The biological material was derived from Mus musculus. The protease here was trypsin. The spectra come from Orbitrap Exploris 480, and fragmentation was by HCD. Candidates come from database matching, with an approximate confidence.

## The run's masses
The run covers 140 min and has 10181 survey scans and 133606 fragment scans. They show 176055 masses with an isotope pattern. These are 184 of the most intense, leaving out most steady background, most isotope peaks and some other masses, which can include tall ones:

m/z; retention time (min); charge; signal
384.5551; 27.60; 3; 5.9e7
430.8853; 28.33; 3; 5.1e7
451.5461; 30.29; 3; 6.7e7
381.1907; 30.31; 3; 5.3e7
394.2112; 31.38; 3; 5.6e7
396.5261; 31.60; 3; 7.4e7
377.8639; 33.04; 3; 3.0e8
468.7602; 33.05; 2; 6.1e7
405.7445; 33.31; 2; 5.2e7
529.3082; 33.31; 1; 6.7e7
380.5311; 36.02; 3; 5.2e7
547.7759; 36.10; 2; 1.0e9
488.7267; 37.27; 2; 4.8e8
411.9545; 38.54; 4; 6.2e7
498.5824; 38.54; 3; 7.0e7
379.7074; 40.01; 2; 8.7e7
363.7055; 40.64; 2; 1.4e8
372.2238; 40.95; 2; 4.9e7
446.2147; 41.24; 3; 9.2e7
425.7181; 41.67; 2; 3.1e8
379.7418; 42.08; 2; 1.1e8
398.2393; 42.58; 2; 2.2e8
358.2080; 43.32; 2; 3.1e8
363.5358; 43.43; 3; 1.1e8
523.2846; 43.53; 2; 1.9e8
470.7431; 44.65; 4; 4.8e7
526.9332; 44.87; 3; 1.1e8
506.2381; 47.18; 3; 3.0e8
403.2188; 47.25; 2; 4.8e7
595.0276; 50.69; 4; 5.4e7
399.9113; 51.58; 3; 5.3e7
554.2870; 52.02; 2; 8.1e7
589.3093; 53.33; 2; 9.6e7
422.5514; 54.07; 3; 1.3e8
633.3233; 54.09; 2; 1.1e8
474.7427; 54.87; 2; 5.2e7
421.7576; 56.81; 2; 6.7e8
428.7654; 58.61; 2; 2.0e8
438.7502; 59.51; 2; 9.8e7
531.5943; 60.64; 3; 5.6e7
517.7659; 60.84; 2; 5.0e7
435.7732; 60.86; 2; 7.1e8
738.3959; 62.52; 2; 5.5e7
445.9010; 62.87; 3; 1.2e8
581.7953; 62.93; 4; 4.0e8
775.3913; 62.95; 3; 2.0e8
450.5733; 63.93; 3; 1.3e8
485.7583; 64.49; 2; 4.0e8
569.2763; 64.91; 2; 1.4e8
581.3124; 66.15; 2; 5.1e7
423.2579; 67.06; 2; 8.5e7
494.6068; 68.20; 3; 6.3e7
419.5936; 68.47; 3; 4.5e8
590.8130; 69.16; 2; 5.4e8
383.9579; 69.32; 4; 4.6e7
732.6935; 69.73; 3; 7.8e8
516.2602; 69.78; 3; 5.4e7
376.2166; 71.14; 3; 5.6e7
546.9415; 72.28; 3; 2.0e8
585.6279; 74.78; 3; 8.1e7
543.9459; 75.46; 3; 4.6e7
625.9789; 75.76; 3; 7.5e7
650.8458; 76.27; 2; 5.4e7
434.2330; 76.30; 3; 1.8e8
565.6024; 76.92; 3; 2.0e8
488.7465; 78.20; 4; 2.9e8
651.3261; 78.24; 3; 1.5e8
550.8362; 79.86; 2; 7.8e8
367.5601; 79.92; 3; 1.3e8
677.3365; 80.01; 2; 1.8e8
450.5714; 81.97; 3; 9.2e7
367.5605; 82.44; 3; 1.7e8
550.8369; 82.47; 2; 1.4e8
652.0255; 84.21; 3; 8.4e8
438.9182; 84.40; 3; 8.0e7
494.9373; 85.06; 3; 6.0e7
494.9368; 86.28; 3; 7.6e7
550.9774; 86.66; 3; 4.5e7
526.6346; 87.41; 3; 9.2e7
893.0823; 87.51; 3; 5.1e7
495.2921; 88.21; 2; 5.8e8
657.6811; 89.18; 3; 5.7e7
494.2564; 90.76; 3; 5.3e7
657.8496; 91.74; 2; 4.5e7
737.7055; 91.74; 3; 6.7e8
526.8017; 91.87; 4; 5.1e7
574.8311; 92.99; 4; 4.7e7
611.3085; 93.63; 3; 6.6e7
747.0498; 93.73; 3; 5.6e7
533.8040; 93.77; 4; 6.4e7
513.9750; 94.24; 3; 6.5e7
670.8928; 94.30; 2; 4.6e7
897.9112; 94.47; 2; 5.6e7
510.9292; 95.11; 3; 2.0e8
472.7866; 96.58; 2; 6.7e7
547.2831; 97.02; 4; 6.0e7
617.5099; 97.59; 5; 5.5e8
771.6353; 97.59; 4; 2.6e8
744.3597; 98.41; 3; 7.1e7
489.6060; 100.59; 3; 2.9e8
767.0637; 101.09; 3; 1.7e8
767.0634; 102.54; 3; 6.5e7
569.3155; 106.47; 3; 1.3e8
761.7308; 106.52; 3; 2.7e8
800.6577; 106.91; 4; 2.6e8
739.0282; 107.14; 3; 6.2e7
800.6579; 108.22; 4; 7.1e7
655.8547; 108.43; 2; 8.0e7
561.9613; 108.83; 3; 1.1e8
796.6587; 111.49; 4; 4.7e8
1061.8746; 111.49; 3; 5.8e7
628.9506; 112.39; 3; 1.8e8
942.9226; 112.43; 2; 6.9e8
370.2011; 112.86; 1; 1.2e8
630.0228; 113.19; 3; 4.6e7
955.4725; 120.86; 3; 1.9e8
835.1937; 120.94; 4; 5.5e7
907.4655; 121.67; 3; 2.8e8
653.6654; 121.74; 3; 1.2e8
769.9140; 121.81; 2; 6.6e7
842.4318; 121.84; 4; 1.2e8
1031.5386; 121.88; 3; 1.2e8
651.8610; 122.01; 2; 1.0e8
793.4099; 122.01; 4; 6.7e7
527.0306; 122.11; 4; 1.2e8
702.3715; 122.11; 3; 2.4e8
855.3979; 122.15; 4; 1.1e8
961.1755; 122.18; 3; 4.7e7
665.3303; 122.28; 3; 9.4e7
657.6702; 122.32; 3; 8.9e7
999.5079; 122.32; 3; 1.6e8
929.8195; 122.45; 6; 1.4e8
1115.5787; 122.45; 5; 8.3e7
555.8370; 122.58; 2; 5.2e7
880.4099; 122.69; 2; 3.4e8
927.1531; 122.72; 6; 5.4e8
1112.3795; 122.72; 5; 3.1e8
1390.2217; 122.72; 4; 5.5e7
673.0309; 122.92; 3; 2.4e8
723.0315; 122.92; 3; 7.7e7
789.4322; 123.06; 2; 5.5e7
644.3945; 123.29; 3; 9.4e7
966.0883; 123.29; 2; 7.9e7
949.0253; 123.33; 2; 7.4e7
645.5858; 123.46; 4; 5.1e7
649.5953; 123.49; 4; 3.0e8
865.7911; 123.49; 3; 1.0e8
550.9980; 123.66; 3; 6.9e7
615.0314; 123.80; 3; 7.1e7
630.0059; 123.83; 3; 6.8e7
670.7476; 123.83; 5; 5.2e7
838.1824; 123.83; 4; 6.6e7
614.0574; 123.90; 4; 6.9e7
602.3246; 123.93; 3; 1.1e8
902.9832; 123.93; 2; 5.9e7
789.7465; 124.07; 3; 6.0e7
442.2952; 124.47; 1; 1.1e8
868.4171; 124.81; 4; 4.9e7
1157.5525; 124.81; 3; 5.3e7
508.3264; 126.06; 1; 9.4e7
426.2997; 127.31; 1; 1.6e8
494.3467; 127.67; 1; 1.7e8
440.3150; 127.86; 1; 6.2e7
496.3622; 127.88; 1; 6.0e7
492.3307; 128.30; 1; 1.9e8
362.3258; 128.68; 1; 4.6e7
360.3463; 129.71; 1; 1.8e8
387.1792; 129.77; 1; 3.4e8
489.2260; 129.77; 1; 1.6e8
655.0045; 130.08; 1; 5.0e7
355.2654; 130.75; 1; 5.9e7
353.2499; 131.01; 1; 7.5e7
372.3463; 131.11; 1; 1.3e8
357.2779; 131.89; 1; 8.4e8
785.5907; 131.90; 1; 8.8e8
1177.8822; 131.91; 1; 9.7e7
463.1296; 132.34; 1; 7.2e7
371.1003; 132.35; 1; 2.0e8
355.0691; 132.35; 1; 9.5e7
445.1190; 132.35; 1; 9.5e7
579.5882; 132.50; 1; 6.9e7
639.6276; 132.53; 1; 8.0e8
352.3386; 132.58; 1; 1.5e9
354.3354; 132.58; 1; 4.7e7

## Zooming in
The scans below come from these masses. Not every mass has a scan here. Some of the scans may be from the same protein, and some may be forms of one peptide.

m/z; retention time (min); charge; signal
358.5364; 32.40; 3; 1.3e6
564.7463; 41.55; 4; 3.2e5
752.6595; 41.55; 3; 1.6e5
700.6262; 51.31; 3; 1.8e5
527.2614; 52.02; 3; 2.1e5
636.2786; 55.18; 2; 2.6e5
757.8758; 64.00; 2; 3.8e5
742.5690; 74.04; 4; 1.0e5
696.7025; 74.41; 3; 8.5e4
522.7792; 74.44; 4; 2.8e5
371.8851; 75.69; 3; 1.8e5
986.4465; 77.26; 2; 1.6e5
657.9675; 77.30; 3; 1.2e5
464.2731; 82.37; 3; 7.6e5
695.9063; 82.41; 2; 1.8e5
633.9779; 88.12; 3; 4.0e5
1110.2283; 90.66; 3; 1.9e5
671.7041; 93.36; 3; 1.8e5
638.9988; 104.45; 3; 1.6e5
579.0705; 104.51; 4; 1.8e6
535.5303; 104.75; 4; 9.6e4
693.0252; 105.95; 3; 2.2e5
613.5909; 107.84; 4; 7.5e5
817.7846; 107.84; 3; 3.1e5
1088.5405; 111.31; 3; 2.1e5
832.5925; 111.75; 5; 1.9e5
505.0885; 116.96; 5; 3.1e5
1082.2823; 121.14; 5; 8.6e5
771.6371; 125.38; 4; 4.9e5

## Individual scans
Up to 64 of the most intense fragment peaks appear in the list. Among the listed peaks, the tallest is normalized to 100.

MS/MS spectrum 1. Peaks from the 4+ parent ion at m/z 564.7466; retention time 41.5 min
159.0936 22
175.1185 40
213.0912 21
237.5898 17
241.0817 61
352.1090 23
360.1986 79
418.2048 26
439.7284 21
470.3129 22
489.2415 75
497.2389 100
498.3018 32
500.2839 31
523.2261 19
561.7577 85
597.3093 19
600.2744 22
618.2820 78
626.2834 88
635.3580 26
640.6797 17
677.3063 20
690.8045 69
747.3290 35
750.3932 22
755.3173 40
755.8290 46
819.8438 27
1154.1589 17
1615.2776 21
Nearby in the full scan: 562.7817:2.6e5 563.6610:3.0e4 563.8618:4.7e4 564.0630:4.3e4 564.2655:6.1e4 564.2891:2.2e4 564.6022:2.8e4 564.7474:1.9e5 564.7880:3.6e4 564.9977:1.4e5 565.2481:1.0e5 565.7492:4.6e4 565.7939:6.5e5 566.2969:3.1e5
Peptide: RDLIHDQDEEEEEEEGQR
Chance of being right: 0.99
Fragment matches:
* 497.2389 = b8^2+
* 626.2834 = b10^2+
* 561.7577 = b9^2+
* 360.1986 = y3
* 618.2820 = y5
* 489.2415 = y4
* 690.8045 = b11^2+
* 755.3173 = b12^2+
* 175.1185 = y1
* 747.3290 = y6
* 498.3018 = b4
* 819.8438 = b13^2+
* 635.3580 = b5
* 750.3932 = b6
* 600.2744 = y5-18
* 439.7284 = b7^2+

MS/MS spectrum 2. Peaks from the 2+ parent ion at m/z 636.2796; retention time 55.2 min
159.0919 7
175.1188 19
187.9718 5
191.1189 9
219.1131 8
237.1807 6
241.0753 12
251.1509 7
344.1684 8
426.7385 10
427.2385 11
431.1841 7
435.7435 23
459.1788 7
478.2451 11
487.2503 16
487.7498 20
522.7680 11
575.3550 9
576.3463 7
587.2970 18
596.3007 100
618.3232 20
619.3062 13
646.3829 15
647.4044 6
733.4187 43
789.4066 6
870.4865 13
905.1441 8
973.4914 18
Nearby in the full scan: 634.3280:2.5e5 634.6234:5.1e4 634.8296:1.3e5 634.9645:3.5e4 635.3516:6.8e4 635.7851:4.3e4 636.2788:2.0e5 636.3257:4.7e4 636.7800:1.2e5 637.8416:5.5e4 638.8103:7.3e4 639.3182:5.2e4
Peptide: AEEEEPEWPR
Chance of being right: 0.90
Fragment matches:
* 175.1188 = y1
* 587.2970 = y4
* 459.1788 = b4
* 159.0919 = W immonium

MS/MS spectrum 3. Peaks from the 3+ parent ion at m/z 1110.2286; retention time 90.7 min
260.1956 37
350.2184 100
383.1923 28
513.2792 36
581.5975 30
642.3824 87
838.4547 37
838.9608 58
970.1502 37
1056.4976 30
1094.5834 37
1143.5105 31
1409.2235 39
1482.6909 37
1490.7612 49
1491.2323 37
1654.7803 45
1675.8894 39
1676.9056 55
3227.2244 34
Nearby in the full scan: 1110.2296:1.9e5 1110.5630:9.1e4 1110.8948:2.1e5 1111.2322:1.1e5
Peptide: VLHYGDLEESPQGEVPHDSLQDKLPVADIK
Chance of being right: 0.60
Competing matches: something else (0.40)
Fragment matches:
* 350.2184 = b3
* 642.3824 = y6
* 838.9608 = y15^2+ iso1
* 1676.9056 = y15 iso1
* 1675.8894 = y15
* 838.4547 = y15^2+
* 260.1956 = y2
* 513.2792 = b4
* 1143.5105 = b10
* 1056.4976 = b9
* 383.1923 = int GEVP

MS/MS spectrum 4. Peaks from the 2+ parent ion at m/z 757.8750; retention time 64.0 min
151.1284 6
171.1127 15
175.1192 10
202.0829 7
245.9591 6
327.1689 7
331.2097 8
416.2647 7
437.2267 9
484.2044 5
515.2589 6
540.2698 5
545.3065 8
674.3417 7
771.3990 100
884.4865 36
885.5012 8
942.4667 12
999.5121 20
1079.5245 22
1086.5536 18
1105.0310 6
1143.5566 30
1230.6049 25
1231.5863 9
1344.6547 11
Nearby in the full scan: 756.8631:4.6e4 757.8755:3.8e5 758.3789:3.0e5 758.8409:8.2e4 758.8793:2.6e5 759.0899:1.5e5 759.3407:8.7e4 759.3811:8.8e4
Peptide: GINSGSDLPEEQLR
Chance of being right: 0.99
Fragment matches:
* 771.3990 = y6
* 884.4865 = y7
* 1143.5566 = y10
* 1230.6049 = y11
* 999.5121 = y8
* 1086.5536 = y9
* 171.1127 = b2
* 1344.6547 = y12
* 175.1192 = y1
* 545.3065 = y4
* 202.0829 = int NS
* 674.3417 = y5
* 416.2647 = y3
* 484.2044 = int PEEQ

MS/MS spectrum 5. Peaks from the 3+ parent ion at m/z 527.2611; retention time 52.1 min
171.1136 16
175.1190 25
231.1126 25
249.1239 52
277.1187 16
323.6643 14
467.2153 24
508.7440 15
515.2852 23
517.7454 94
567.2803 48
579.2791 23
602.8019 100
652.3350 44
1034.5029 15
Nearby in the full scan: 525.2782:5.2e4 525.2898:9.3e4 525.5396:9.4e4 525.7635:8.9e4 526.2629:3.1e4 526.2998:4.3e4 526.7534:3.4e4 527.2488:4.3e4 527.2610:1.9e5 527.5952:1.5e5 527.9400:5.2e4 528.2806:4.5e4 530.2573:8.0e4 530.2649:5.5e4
Peptide: EFVAVTGTEEDRAR
Chance of being right: 0.99
Fragment matches:
* 602.8019 = y11^2+
* 517.7454 = y9^2+
* 249.1239 = a2
* 567.2803 = y10^2+
* 652.3350 = y12^2+
* 175.1190 = y1
* 467.2153 = y8^2+
* 277.1187 = b2
* 171.1136 = int VA
* 508.7440 = y9-18^2+
* 1034.5029 = y9
* 323.6643 = y5^2+

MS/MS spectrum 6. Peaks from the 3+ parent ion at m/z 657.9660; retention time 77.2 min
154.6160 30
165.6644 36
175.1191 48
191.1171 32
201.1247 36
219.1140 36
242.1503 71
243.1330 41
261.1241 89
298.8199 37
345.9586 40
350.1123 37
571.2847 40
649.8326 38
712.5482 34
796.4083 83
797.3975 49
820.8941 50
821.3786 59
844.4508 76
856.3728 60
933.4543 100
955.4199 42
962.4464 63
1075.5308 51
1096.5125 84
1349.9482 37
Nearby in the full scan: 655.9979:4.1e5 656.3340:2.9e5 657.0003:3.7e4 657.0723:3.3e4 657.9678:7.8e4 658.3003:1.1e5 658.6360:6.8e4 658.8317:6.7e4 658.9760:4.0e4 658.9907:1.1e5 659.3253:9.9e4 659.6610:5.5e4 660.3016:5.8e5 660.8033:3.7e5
Peptide: [Acetyl]-AFASEDNVYHSSNAVYR
Chance of being right: 0.90
Fragment matches:
* 933.4543 = y8
* 261.1241 = b2
* 1096.5125 = y9
* 796.4083 = y7
* 856.3728 = y15^2+
* 175.1191 = y1

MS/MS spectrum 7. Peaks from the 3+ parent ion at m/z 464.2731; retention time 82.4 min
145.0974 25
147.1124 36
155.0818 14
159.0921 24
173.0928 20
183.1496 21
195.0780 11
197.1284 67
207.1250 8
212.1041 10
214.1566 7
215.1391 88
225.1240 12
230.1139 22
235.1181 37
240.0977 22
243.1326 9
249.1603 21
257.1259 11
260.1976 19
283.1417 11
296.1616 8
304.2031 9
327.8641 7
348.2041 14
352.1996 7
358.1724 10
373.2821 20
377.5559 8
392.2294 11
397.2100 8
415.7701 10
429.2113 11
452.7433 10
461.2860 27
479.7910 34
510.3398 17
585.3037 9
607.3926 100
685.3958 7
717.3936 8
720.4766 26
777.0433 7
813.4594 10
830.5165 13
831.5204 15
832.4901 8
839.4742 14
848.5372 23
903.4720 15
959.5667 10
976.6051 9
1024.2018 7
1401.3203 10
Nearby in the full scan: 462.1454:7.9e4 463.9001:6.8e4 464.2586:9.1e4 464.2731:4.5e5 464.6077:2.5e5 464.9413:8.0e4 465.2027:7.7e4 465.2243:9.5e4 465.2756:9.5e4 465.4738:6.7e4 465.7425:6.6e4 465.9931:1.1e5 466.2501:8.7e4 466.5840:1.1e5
Peptide: ELATQQLPHLLK
Chance of being right: 0.99
Fragment matches:
* 607.3926 = y5
* 215.1391 = a2
* 235.1181 = int PH
* 147.1124 = y1
* 461.2860 = int LPHL
* 720.4766 = y6
* 145.0974 = int AT-28
* 848.5372 = y7
* 230.1139 = int TQ
* 173.0928 = int AT
* 373.2821 = y3
* 260.1976 = y2
* 510.3398 = y4
* 348.2041 = int LPH
* 155.0818 = int AT-18
* 225.1240 = b2-18
* 257.1259 = int QQ
* 429.2113 = int ATQQ
* 212.1041 = int TQ-18
* 959.5667 = y8-17
* 358.1724 = int TQQ
* 976.6051 = y8
* 243.1326 = b2
* 304.2031 = y5^2+
* 296.1616 = b3-18
* 397.2100 = b4-18
* 207.1250 = int PH-28

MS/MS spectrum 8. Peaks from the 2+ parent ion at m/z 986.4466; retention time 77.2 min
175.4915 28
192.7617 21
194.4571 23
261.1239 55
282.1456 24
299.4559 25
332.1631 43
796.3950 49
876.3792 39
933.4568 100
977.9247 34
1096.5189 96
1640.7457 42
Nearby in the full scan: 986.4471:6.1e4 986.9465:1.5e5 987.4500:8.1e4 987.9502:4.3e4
Same neutral mass as scan 6, at another charge and at about the same time. The peaks in common include scan 6's b2, y7, y8 and y9.
Peptide: [Acetyl]-AFASEDNVYHSSNAVYR
Chance of being right: 0.90
Fragment matches:
* 933.4568 = y8
* 1096.5189 = y9
* 261.1239 = b2
* 796.3950 = y7
* 332.1631 = b3
* 1640.7457 = y14
* 876.3792 = b8
* 977.9247 = precursor-17^2+

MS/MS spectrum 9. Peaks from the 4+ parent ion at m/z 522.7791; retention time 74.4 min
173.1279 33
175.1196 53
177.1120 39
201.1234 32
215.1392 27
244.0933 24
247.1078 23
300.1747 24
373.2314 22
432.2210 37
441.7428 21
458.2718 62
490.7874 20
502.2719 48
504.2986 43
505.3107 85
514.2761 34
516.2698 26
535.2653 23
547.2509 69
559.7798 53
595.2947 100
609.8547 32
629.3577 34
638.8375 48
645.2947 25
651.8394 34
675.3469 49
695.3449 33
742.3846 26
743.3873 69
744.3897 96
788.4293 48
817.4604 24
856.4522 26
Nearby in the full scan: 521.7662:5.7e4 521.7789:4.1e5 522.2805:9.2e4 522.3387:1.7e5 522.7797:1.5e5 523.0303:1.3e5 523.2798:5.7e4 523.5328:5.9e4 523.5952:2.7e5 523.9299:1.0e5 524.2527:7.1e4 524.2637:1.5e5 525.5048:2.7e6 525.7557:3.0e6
Peptide: QSLKELSLASNELKDEGAR
Chance of being right: 0.99
Fragment matches:
* 595.2947 = y11^2+
* 547.2509 = y5
* 743.3873 = y14-17^2+
* 559.7798 = y10^2+
* 175.1196 = y1
* 675.3469 = y6
* 788.4293 = y7
* 432.2210 = y4
* 651.8394 = y12^2+
* 695.3449 = y13^2+

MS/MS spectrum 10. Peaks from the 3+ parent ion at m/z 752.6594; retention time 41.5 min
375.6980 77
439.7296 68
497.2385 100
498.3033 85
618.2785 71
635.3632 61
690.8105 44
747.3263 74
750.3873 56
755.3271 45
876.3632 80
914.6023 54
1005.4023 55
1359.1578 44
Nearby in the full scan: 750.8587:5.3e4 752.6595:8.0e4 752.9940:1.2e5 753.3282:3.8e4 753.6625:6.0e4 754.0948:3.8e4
The same neutral mass as scan 1, in a different charge state and at about the same time. Shared peaks include scan 1's b5, b6, b7^2+, b8^2+, b11^2+, b12^2+, y5 and y6.
Peptide: RDLIHDQDEEEEEEEGQR
Chance of being right: 0.99
Fragment matches:
* 497.2385 = b8^2+
* 498.3033 = b4
* 876.3632 = y7
* 375.6980 = b6^2+
* 747.3263 = y6
* 618.2785 = y5
* 439.7296 = b7^2+
* 635.3632 = b5
* 750.3873 = b6
* 1005.4023 = y8
* 755.3271 = b12^2+
* 690.8105 = b11^2+

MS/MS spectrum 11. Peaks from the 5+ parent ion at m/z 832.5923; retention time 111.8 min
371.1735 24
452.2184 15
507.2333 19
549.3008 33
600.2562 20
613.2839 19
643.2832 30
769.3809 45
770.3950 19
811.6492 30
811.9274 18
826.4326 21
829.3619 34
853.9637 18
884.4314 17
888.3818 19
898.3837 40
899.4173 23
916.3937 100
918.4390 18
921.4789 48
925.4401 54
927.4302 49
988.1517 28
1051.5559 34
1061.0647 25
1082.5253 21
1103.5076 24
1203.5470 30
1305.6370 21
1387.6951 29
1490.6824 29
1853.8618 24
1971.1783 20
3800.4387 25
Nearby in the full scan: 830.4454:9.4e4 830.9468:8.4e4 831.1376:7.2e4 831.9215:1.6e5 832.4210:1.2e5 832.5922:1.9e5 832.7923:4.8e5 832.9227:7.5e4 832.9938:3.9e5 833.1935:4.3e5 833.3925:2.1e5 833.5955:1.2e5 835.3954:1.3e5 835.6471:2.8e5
Peptide: GDGRQEWSPWSVPQTGHSTLVPHEWTTGFEGYSLSSR
Chance of being right: 0.90
Fragment matches:
* 916.3937 = b8
* 925.4401 = y25^3+
* 927.4302 = y16^2+
* 769.3809 = y7
* 898.3837 = b8-18
* 829.3619 = b7
* 549.3008 = y5
* 1203.5470 = y11
* 643.2832 = b6
* 1490.6824 = y13
* 1853.8618 = y16
* 371.1735 = int WSP
* 600.2562 = b10^2+
* 507.2333 = b9^2+
* 918.4390 = y16-18^2+

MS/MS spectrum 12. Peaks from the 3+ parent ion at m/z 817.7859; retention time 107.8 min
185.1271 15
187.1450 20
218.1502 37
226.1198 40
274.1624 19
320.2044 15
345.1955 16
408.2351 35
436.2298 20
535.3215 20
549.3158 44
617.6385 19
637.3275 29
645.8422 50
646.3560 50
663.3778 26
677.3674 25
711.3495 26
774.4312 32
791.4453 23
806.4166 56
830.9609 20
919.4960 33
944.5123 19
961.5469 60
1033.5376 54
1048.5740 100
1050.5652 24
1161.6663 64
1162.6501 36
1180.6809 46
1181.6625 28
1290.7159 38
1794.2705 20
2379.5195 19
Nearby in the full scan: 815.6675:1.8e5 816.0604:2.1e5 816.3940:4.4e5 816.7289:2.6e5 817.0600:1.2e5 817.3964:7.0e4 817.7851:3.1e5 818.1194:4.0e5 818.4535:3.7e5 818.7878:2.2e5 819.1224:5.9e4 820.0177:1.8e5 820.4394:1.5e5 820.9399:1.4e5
Peptide: IANHLQELNKELSGIQQGFLAK
Chance of being right: 0.99
Fragment matches:
* 1048.5740 = y10
* 1161.6663 = y11
* 961.5469 = y9
* 806.4166 = b7
* 1033.5376 = b9
* 645.8422 = b11^2+
* 646.3560 = y6-17
* 549.3158 = b5
* 1290.7159 = y12
* 218.1502 = y2
* 408.2351 = a4
* 919.4960 = b8
* 637.3275 = b11-17^2+
* 663.3778 = y6
* 677.3674 = b6
* 791.4453 = y7
* 535.3215 = y5
* 830.9609 = b15^2+
* 436.2298 = b4
* 944.5123 = y9-17
* 185.1271 = b2

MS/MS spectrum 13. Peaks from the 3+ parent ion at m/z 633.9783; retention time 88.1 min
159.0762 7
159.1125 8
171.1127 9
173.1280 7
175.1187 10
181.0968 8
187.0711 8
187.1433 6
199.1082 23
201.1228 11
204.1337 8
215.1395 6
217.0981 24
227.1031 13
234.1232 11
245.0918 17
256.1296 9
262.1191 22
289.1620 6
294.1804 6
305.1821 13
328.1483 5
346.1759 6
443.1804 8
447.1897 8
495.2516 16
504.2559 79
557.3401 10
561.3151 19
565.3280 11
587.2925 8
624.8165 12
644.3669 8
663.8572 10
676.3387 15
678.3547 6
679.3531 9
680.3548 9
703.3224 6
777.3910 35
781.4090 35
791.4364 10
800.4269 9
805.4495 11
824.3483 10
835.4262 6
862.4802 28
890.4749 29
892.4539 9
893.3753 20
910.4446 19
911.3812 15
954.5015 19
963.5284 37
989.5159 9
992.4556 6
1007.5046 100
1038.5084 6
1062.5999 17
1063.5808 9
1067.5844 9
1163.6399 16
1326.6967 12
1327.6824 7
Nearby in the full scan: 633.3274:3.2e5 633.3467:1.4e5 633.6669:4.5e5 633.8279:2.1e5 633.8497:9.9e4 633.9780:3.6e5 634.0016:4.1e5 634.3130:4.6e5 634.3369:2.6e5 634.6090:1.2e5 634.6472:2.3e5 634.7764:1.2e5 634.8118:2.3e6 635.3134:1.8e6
Peptide: SVEHADGQSVLTDSLWR
Chance of being right: 0.90
Fragment matches:
* 777.3910 = y6
* 890.4749 = y7
* 893.3753 = b9-18
* 561.3151 = y4
* 676.3387 = y5
* 911.3812 = b9
* 824.3483 = b8
* 175.1187 = y1
* 159.1125 = a2
* 447.1897 = b9-18^2+
* 992.4556 = b10-18

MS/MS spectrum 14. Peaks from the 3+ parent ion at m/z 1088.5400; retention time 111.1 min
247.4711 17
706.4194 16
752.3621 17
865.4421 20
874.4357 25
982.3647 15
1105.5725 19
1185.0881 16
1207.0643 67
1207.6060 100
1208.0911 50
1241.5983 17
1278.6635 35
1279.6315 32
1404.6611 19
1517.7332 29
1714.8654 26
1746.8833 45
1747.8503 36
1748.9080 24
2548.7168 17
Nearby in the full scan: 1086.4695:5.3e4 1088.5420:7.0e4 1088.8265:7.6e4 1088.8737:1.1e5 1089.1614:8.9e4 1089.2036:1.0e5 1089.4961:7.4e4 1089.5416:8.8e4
Peptide: KDVDVQIDQEAYLPEEIAGGVEIYNGDRK
Chance of being right: 0.90
Fragment matches:
* 1207.6060 = y11
* 1746.8833 = y16
* 1278.6635 = y12
* 1517.7332 = b13
* 865.4421 = y7
* 1404.6611 = b12
* 1241.5983 = b11
* 752.3621 = y6

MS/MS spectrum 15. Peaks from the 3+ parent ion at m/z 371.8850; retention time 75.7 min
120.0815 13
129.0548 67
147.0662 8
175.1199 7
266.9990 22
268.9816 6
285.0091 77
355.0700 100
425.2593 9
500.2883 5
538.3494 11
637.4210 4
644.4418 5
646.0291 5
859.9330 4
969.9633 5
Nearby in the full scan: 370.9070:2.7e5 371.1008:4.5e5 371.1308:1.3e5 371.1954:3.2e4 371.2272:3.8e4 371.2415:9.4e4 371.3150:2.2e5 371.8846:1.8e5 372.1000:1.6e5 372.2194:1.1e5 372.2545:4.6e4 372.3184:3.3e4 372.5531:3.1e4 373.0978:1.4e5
Peptide: IFDTVIIHR
Chance of being right: 0.90
Fragment matches:
* 120.0815 = F immonium
* 538.3494 = y4
* 425.2593 = y3
* 175.1199 = y1
* 637.4210 = y5

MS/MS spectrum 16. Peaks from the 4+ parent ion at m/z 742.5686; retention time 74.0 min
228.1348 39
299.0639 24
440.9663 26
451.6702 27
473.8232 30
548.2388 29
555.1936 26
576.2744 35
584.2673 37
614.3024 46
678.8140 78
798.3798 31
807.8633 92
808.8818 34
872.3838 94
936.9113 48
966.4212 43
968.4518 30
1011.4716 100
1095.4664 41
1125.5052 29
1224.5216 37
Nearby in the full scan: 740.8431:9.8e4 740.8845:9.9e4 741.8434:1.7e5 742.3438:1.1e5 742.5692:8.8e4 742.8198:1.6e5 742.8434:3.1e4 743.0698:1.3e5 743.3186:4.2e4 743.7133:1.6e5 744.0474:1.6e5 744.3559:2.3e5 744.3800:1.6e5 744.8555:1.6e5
Peptide: DLIHDQDEEEEEEEGQRFYAGGSER
Chance of being right: 0.90
Fragment matches:
* 872.3838 = y15^2+
* 807.8633 = y14^2+
* 678.8140 = y12^2+
* 936.9113 = y16^2+
* 614.3024 = y11^2+
* 966.4212 = b8
* 1095.4664 = b9
* 1224.5216 = b10
* 576.2744 = y6
* 548.2388 = b9^2+

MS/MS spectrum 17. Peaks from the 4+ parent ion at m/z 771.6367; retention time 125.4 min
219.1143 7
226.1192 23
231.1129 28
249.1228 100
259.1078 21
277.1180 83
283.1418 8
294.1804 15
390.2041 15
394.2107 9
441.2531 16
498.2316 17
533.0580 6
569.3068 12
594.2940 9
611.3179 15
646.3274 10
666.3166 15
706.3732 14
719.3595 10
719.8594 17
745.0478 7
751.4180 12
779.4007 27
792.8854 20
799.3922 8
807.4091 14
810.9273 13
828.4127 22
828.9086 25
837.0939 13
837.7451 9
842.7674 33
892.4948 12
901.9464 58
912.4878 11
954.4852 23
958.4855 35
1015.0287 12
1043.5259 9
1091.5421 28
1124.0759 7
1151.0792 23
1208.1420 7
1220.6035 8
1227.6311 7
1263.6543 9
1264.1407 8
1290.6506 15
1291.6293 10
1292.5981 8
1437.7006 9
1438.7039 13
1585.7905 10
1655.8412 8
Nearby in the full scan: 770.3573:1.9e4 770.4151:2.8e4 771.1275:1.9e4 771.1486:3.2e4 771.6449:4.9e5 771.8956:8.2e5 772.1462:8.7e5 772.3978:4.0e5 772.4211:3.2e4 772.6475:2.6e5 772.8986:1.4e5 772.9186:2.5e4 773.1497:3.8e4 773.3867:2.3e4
Peptide: EFIPAPQGTNILFAFFAQHFTHQFFK
Chance of being right: 0.90
Fragment matches:
* 249.1228 = a2
* 277.1180 = b2
* 901.9464 = y14^2+
* 958.4855 = y15^2+
* 842.7674 = y21^3+
* 1091.5421 = y8
* 828.9086 = y13^2+ iso1
* 226.1192 = int PQ
* 1151.0792 = y19^2+
* 954.4852 = y7
* 828.4127 = y13^2+
* 259.1078 = b2-18
* 792.8854 = y12^2+
* 498.2316 = int PQGTN
* 441.2531 = y3
* 390.2041 = b3
* 611.3179 = int PQGTNI
* 294.1804 = y2
* 1290.6506 = y10
* 807.4091 = y6
* 706.3732 = y5
* 1438.7039 = y11 iso1
* 569.3068 = y4
* 1015.0287 = y16^2+
* 719.3595 = y11^2+
* 1437.7006 = y11
* 394.2107 = int PAPQ
* 1263.6543 = y21^2+
* 1655.8412 = y13
* 283.1418 = int PQG
* 219.1143 = int FA

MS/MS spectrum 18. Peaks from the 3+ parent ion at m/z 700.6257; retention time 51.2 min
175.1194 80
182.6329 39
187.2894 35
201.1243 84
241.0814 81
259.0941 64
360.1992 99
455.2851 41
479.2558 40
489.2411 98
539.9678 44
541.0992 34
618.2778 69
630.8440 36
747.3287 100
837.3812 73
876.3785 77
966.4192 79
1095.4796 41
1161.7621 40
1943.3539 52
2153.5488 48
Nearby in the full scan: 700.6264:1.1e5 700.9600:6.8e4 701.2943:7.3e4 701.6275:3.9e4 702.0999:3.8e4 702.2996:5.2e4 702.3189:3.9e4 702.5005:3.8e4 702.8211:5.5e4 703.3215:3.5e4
Compared with scan 10, the neutral mass is about 156.10 Da lighter. The peaks in common include scan 10's y5, y6 and y7. Moved by the same mass: scan 10's b5 to 479.2558 (b4 here).
Peptide: DLIHDQDEEEEEEEGQR
Chance of being right: 0.99
Fragment matches:
* 747.3287 = y6
* 360.1992 = y3
* 489.2411 = y4
* 201.1243 = a2
* 241.0814 = int EE-18
* 175.1194 = y1
* 966.4192 = b8
* 876.3785 = y7
* 837.3812 = b7
* 618.2778 = y5
* 259.0941 = int EE
* 1095.4796 = b9
* 479.2558 = b4

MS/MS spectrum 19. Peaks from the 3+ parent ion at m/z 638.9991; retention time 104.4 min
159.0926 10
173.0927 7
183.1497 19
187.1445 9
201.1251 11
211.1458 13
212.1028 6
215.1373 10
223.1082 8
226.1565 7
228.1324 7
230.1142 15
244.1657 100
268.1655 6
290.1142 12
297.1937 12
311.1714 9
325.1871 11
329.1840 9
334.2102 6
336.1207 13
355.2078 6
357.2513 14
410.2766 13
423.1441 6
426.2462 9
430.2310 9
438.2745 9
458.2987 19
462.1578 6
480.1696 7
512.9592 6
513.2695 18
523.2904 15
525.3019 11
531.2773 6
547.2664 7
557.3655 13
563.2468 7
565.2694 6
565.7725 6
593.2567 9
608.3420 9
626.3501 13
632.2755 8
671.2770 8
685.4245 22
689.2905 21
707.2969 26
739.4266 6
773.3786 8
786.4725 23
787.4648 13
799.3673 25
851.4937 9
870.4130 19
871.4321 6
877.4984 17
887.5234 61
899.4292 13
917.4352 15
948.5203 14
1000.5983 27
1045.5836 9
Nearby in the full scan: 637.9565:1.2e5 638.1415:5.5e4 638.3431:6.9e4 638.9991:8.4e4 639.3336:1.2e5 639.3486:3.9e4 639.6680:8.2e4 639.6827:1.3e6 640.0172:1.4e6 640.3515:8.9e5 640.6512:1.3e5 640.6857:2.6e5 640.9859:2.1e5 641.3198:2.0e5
Peptide: INRGQDDAPAGGIWGFIK
Chance of being right: 0.90
Fragment matches:
* 799.3673 = b7
* 870.4130 = b8
* 877.4984 = y8
* 523.2904 = y10^2+
* 948.5203 = y9
* 159.0926 = W immonium
* 1045.5836 = y10
* 228.1324 = b2
Apparently also in the isolation window: GSYGDLGGPIITTQVTIPK (3+, m/z 639.68): y2 244.1657, y3 357.2513, y4 458.2987, b5 480.1696, y5 557.3655, b6 593.2567, y6 685.4245, b8 707.2969, y7 786.4725, y8 887.5234, b10 917.4352, y9 1000.5983

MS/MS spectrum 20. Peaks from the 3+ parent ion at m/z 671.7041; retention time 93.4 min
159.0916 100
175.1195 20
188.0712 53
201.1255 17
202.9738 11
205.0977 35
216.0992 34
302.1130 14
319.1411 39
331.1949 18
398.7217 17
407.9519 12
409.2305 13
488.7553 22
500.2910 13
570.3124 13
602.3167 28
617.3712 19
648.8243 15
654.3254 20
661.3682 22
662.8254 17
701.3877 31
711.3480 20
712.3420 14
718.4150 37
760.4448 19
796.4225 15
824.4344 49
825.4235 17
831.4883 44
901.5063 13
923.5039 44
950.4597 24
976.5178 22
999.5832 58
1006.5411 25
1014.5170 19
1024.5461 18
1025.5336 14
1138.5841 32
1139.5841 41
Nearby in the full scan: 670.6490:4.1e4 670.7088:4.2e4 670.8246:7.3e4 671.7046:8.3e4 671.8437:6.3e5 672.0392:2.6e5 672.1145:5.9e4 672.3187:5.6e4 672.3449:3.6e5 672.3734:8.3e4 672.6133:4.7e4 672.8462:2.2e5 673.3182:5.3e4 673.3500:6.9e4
Peptide: KDISSAVQANPALTELSLR
Chance of being right: 0.90
Fragment matches:
* 999.5832 = y9
* 831.4883 = y7
* 718.4150 = y6
* 701.3877 = b7
* 602.3167 = b6
* 175.1195 = y1
* 1014.5170 = b10
* 617.3712 = y5
* 500.2910 = y9^2+

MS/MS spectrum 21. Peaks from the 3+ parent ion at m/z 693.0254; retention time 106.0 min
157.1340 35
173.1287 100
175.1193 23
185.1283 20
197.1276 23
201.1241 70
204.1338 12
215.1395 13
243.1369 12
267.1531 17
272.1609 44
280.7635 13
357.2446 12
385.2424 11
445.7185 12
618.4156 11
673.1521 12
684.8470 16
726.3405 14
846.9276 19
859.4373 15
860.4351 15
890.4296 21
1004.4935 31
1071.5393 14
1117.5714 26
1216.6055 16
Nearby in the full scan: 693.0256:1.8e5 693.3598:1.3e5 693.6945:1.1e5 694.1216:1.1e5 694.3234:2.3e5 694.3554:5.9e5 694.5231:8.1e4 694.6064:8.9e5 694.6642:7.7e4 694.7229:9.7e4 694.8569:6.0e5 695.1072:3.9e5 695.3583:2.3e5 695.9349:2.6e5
Peptide: SLAILESM[Oxidation]VLNSHDLYQK
Chance of being right: 0.90
Fragment matches:
* 173.1287 = a2
* 201.1241 = b2
* 272.1609 = b3
* 157.1340 = int LA-28
* 1004.4935 = y8
* 1117.5714 = y9
* 890.4296 = y7
* 185.1283 = int LA
* 846.9276 = y14^2+
* 215.1395 = int LE-28
* 445.7185 = y7^2+
* 243.1369 = int LE
* 385.2424 = b4

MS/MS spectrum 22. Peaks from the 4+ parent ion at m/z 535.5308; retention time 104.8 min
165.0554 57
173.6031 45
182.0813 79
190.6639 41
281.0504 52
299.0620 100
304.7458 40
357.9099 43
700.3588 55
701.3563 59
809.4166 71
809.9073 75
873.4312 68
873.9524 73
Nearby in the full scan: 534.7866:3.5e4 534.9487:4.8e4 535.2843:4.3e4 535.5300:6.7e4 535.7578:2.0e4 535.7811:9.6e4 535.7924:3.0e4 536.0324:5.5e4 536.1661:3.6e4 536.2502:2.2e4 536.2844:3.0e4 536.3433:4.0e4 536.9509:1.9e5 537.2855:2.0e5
Peptide: QRPSAEELLTHHFAQLVY
Chance of being right: 0.60
Competing matches: something else (0.40)
Fragment matches:
* 182.0813 = y1
* 809.4166 = b14^2+
* 873.4312 = b15^2+
* 700.3588 = b12^2+

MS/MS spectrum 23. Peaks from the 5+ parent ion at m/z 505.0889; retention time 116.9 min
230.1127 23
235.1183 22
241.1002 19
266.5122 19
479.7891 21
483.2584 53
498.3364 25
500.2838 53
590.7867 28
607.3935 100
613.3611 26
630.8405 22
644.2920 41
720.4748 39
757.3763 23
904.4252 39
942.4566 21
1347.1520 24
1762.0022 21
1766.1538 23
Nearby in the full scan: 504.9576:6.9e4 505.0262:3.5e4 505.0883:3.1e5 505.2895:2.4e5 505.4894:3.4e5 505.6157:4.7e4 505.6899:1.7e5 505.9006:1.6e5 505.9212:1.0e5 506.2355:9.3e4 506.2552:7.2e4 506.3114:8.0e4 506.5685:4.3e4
Peptide: KGSLNINEFKELATQQLPHLLK
Chance of being right: 0.60
Competing matches: something else (0.40)
Fragment matches:
* 607.3935 = y5
* 483.2584 = b5-17
* 500.2838 = b5
* 720.4748 = y6
* 613.3611 = b6
* 230.1127 = int TQ
* 235.1183 = int PH
* 630.8405 = b11^2+

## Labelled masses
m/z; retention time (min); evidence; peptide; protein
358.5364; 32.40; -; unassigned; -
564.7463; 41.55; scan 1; RDLIHDQDEEEEEEEGQR; Nsfl1c
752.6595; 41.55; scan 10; RDLIHDQDEEEEEEEGQR; Nsfl1c
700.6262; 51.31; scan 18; DLIHDQDEEEEEEEGQR; Nsfl1c
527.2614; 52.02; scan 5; EFVAVTGTEEDRAR; Nsfl1c
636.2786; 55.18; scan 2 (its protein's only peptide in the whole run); AEEEEPEWPR; Myrip (rests on one peptide)
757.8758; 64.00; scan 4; GINSGSDLPEEQLR; Cyth4
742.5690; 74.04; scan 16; DLIHDQDEEEEEEEGQRFYAGGSER; Nsfl1c
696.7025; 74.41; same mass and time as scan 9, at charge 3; QSLKELSLASNELKDEGAR; Rnh1
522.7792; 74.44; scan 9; QSLKELSLASNELKDEGAR; Rnh1
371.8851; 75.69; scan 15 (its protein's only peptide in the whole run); IFDTVIIHR; Cln5 (rests on one peptide)
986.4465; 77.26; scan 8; [Acetyl]-AFASEDNVYHSSNAVYR; Slc29a3
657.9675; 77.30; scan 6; [Acetyl]-AFASEDNVYHSSNAVYR; Slc29a3
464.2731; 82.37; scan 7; ELATQQLPHLLK; S100a13
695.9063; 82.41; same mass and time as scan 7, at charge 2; ELATQQLPHLLK; S100a13
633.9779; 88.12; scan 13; SVEHADGQSVLTDSLWR; Snx4
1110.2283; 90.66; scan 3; VLHYGDLEESPQGEVPHDSLQDKLPVADIK (uncertain); Elmo1, if the peptide is right
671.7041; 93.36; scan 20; KDISSAVQANPALTELSLR; Rnh1
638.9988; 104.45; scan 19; INRGQDDAPAGGIWGFIK; Prrc1
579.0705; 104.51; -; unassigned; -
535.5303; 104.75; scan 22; QRPSAEELLTHHFAQLVY (uncertain); Map3k3, if the peptide is right
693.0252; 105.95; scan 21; SLAILESM[Oxidation]VLNSHDLYQK; Elmo1
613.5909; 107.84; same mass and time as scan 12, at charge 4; IANHLQELNKELSGIQQGFLAK; Bag1
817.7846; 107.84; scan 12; IANHLQELNKELSGIQQGFLAK; Bag1
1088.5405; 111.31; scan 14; KDVDVQIDQEAYLPEEIAGGVEIYNGDRK; Atp6v1e1
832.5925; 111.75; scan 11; GDGRQEWSPWSVPQTGHSTLVPHEWTTGFEGYSLSSR; Crlf3
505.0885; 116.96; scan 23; KGSLNINEFKELATQQLPHLLK (uncertain); S100a13, if the peptide is right
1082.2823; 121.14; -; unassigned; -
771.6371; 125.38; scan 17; EFIPAPQGTNILFAFFAQHFTHQFFK; Ptgs1

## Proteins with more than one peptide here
- Scans 1, 5, 10, 16 and 18: 4 peptides of NSFL1 cofactor p47 (Nsfl1c, Q9CZ44). These scans cover residues 11-24 and 76-101 of its 370 residues.
- Scans 9 and 20: 2 peptides of Ribonuclease inhibitor (Rnh1, Q91VI7). These scans cover residues 41-59 and 279-297 of its 456 residues.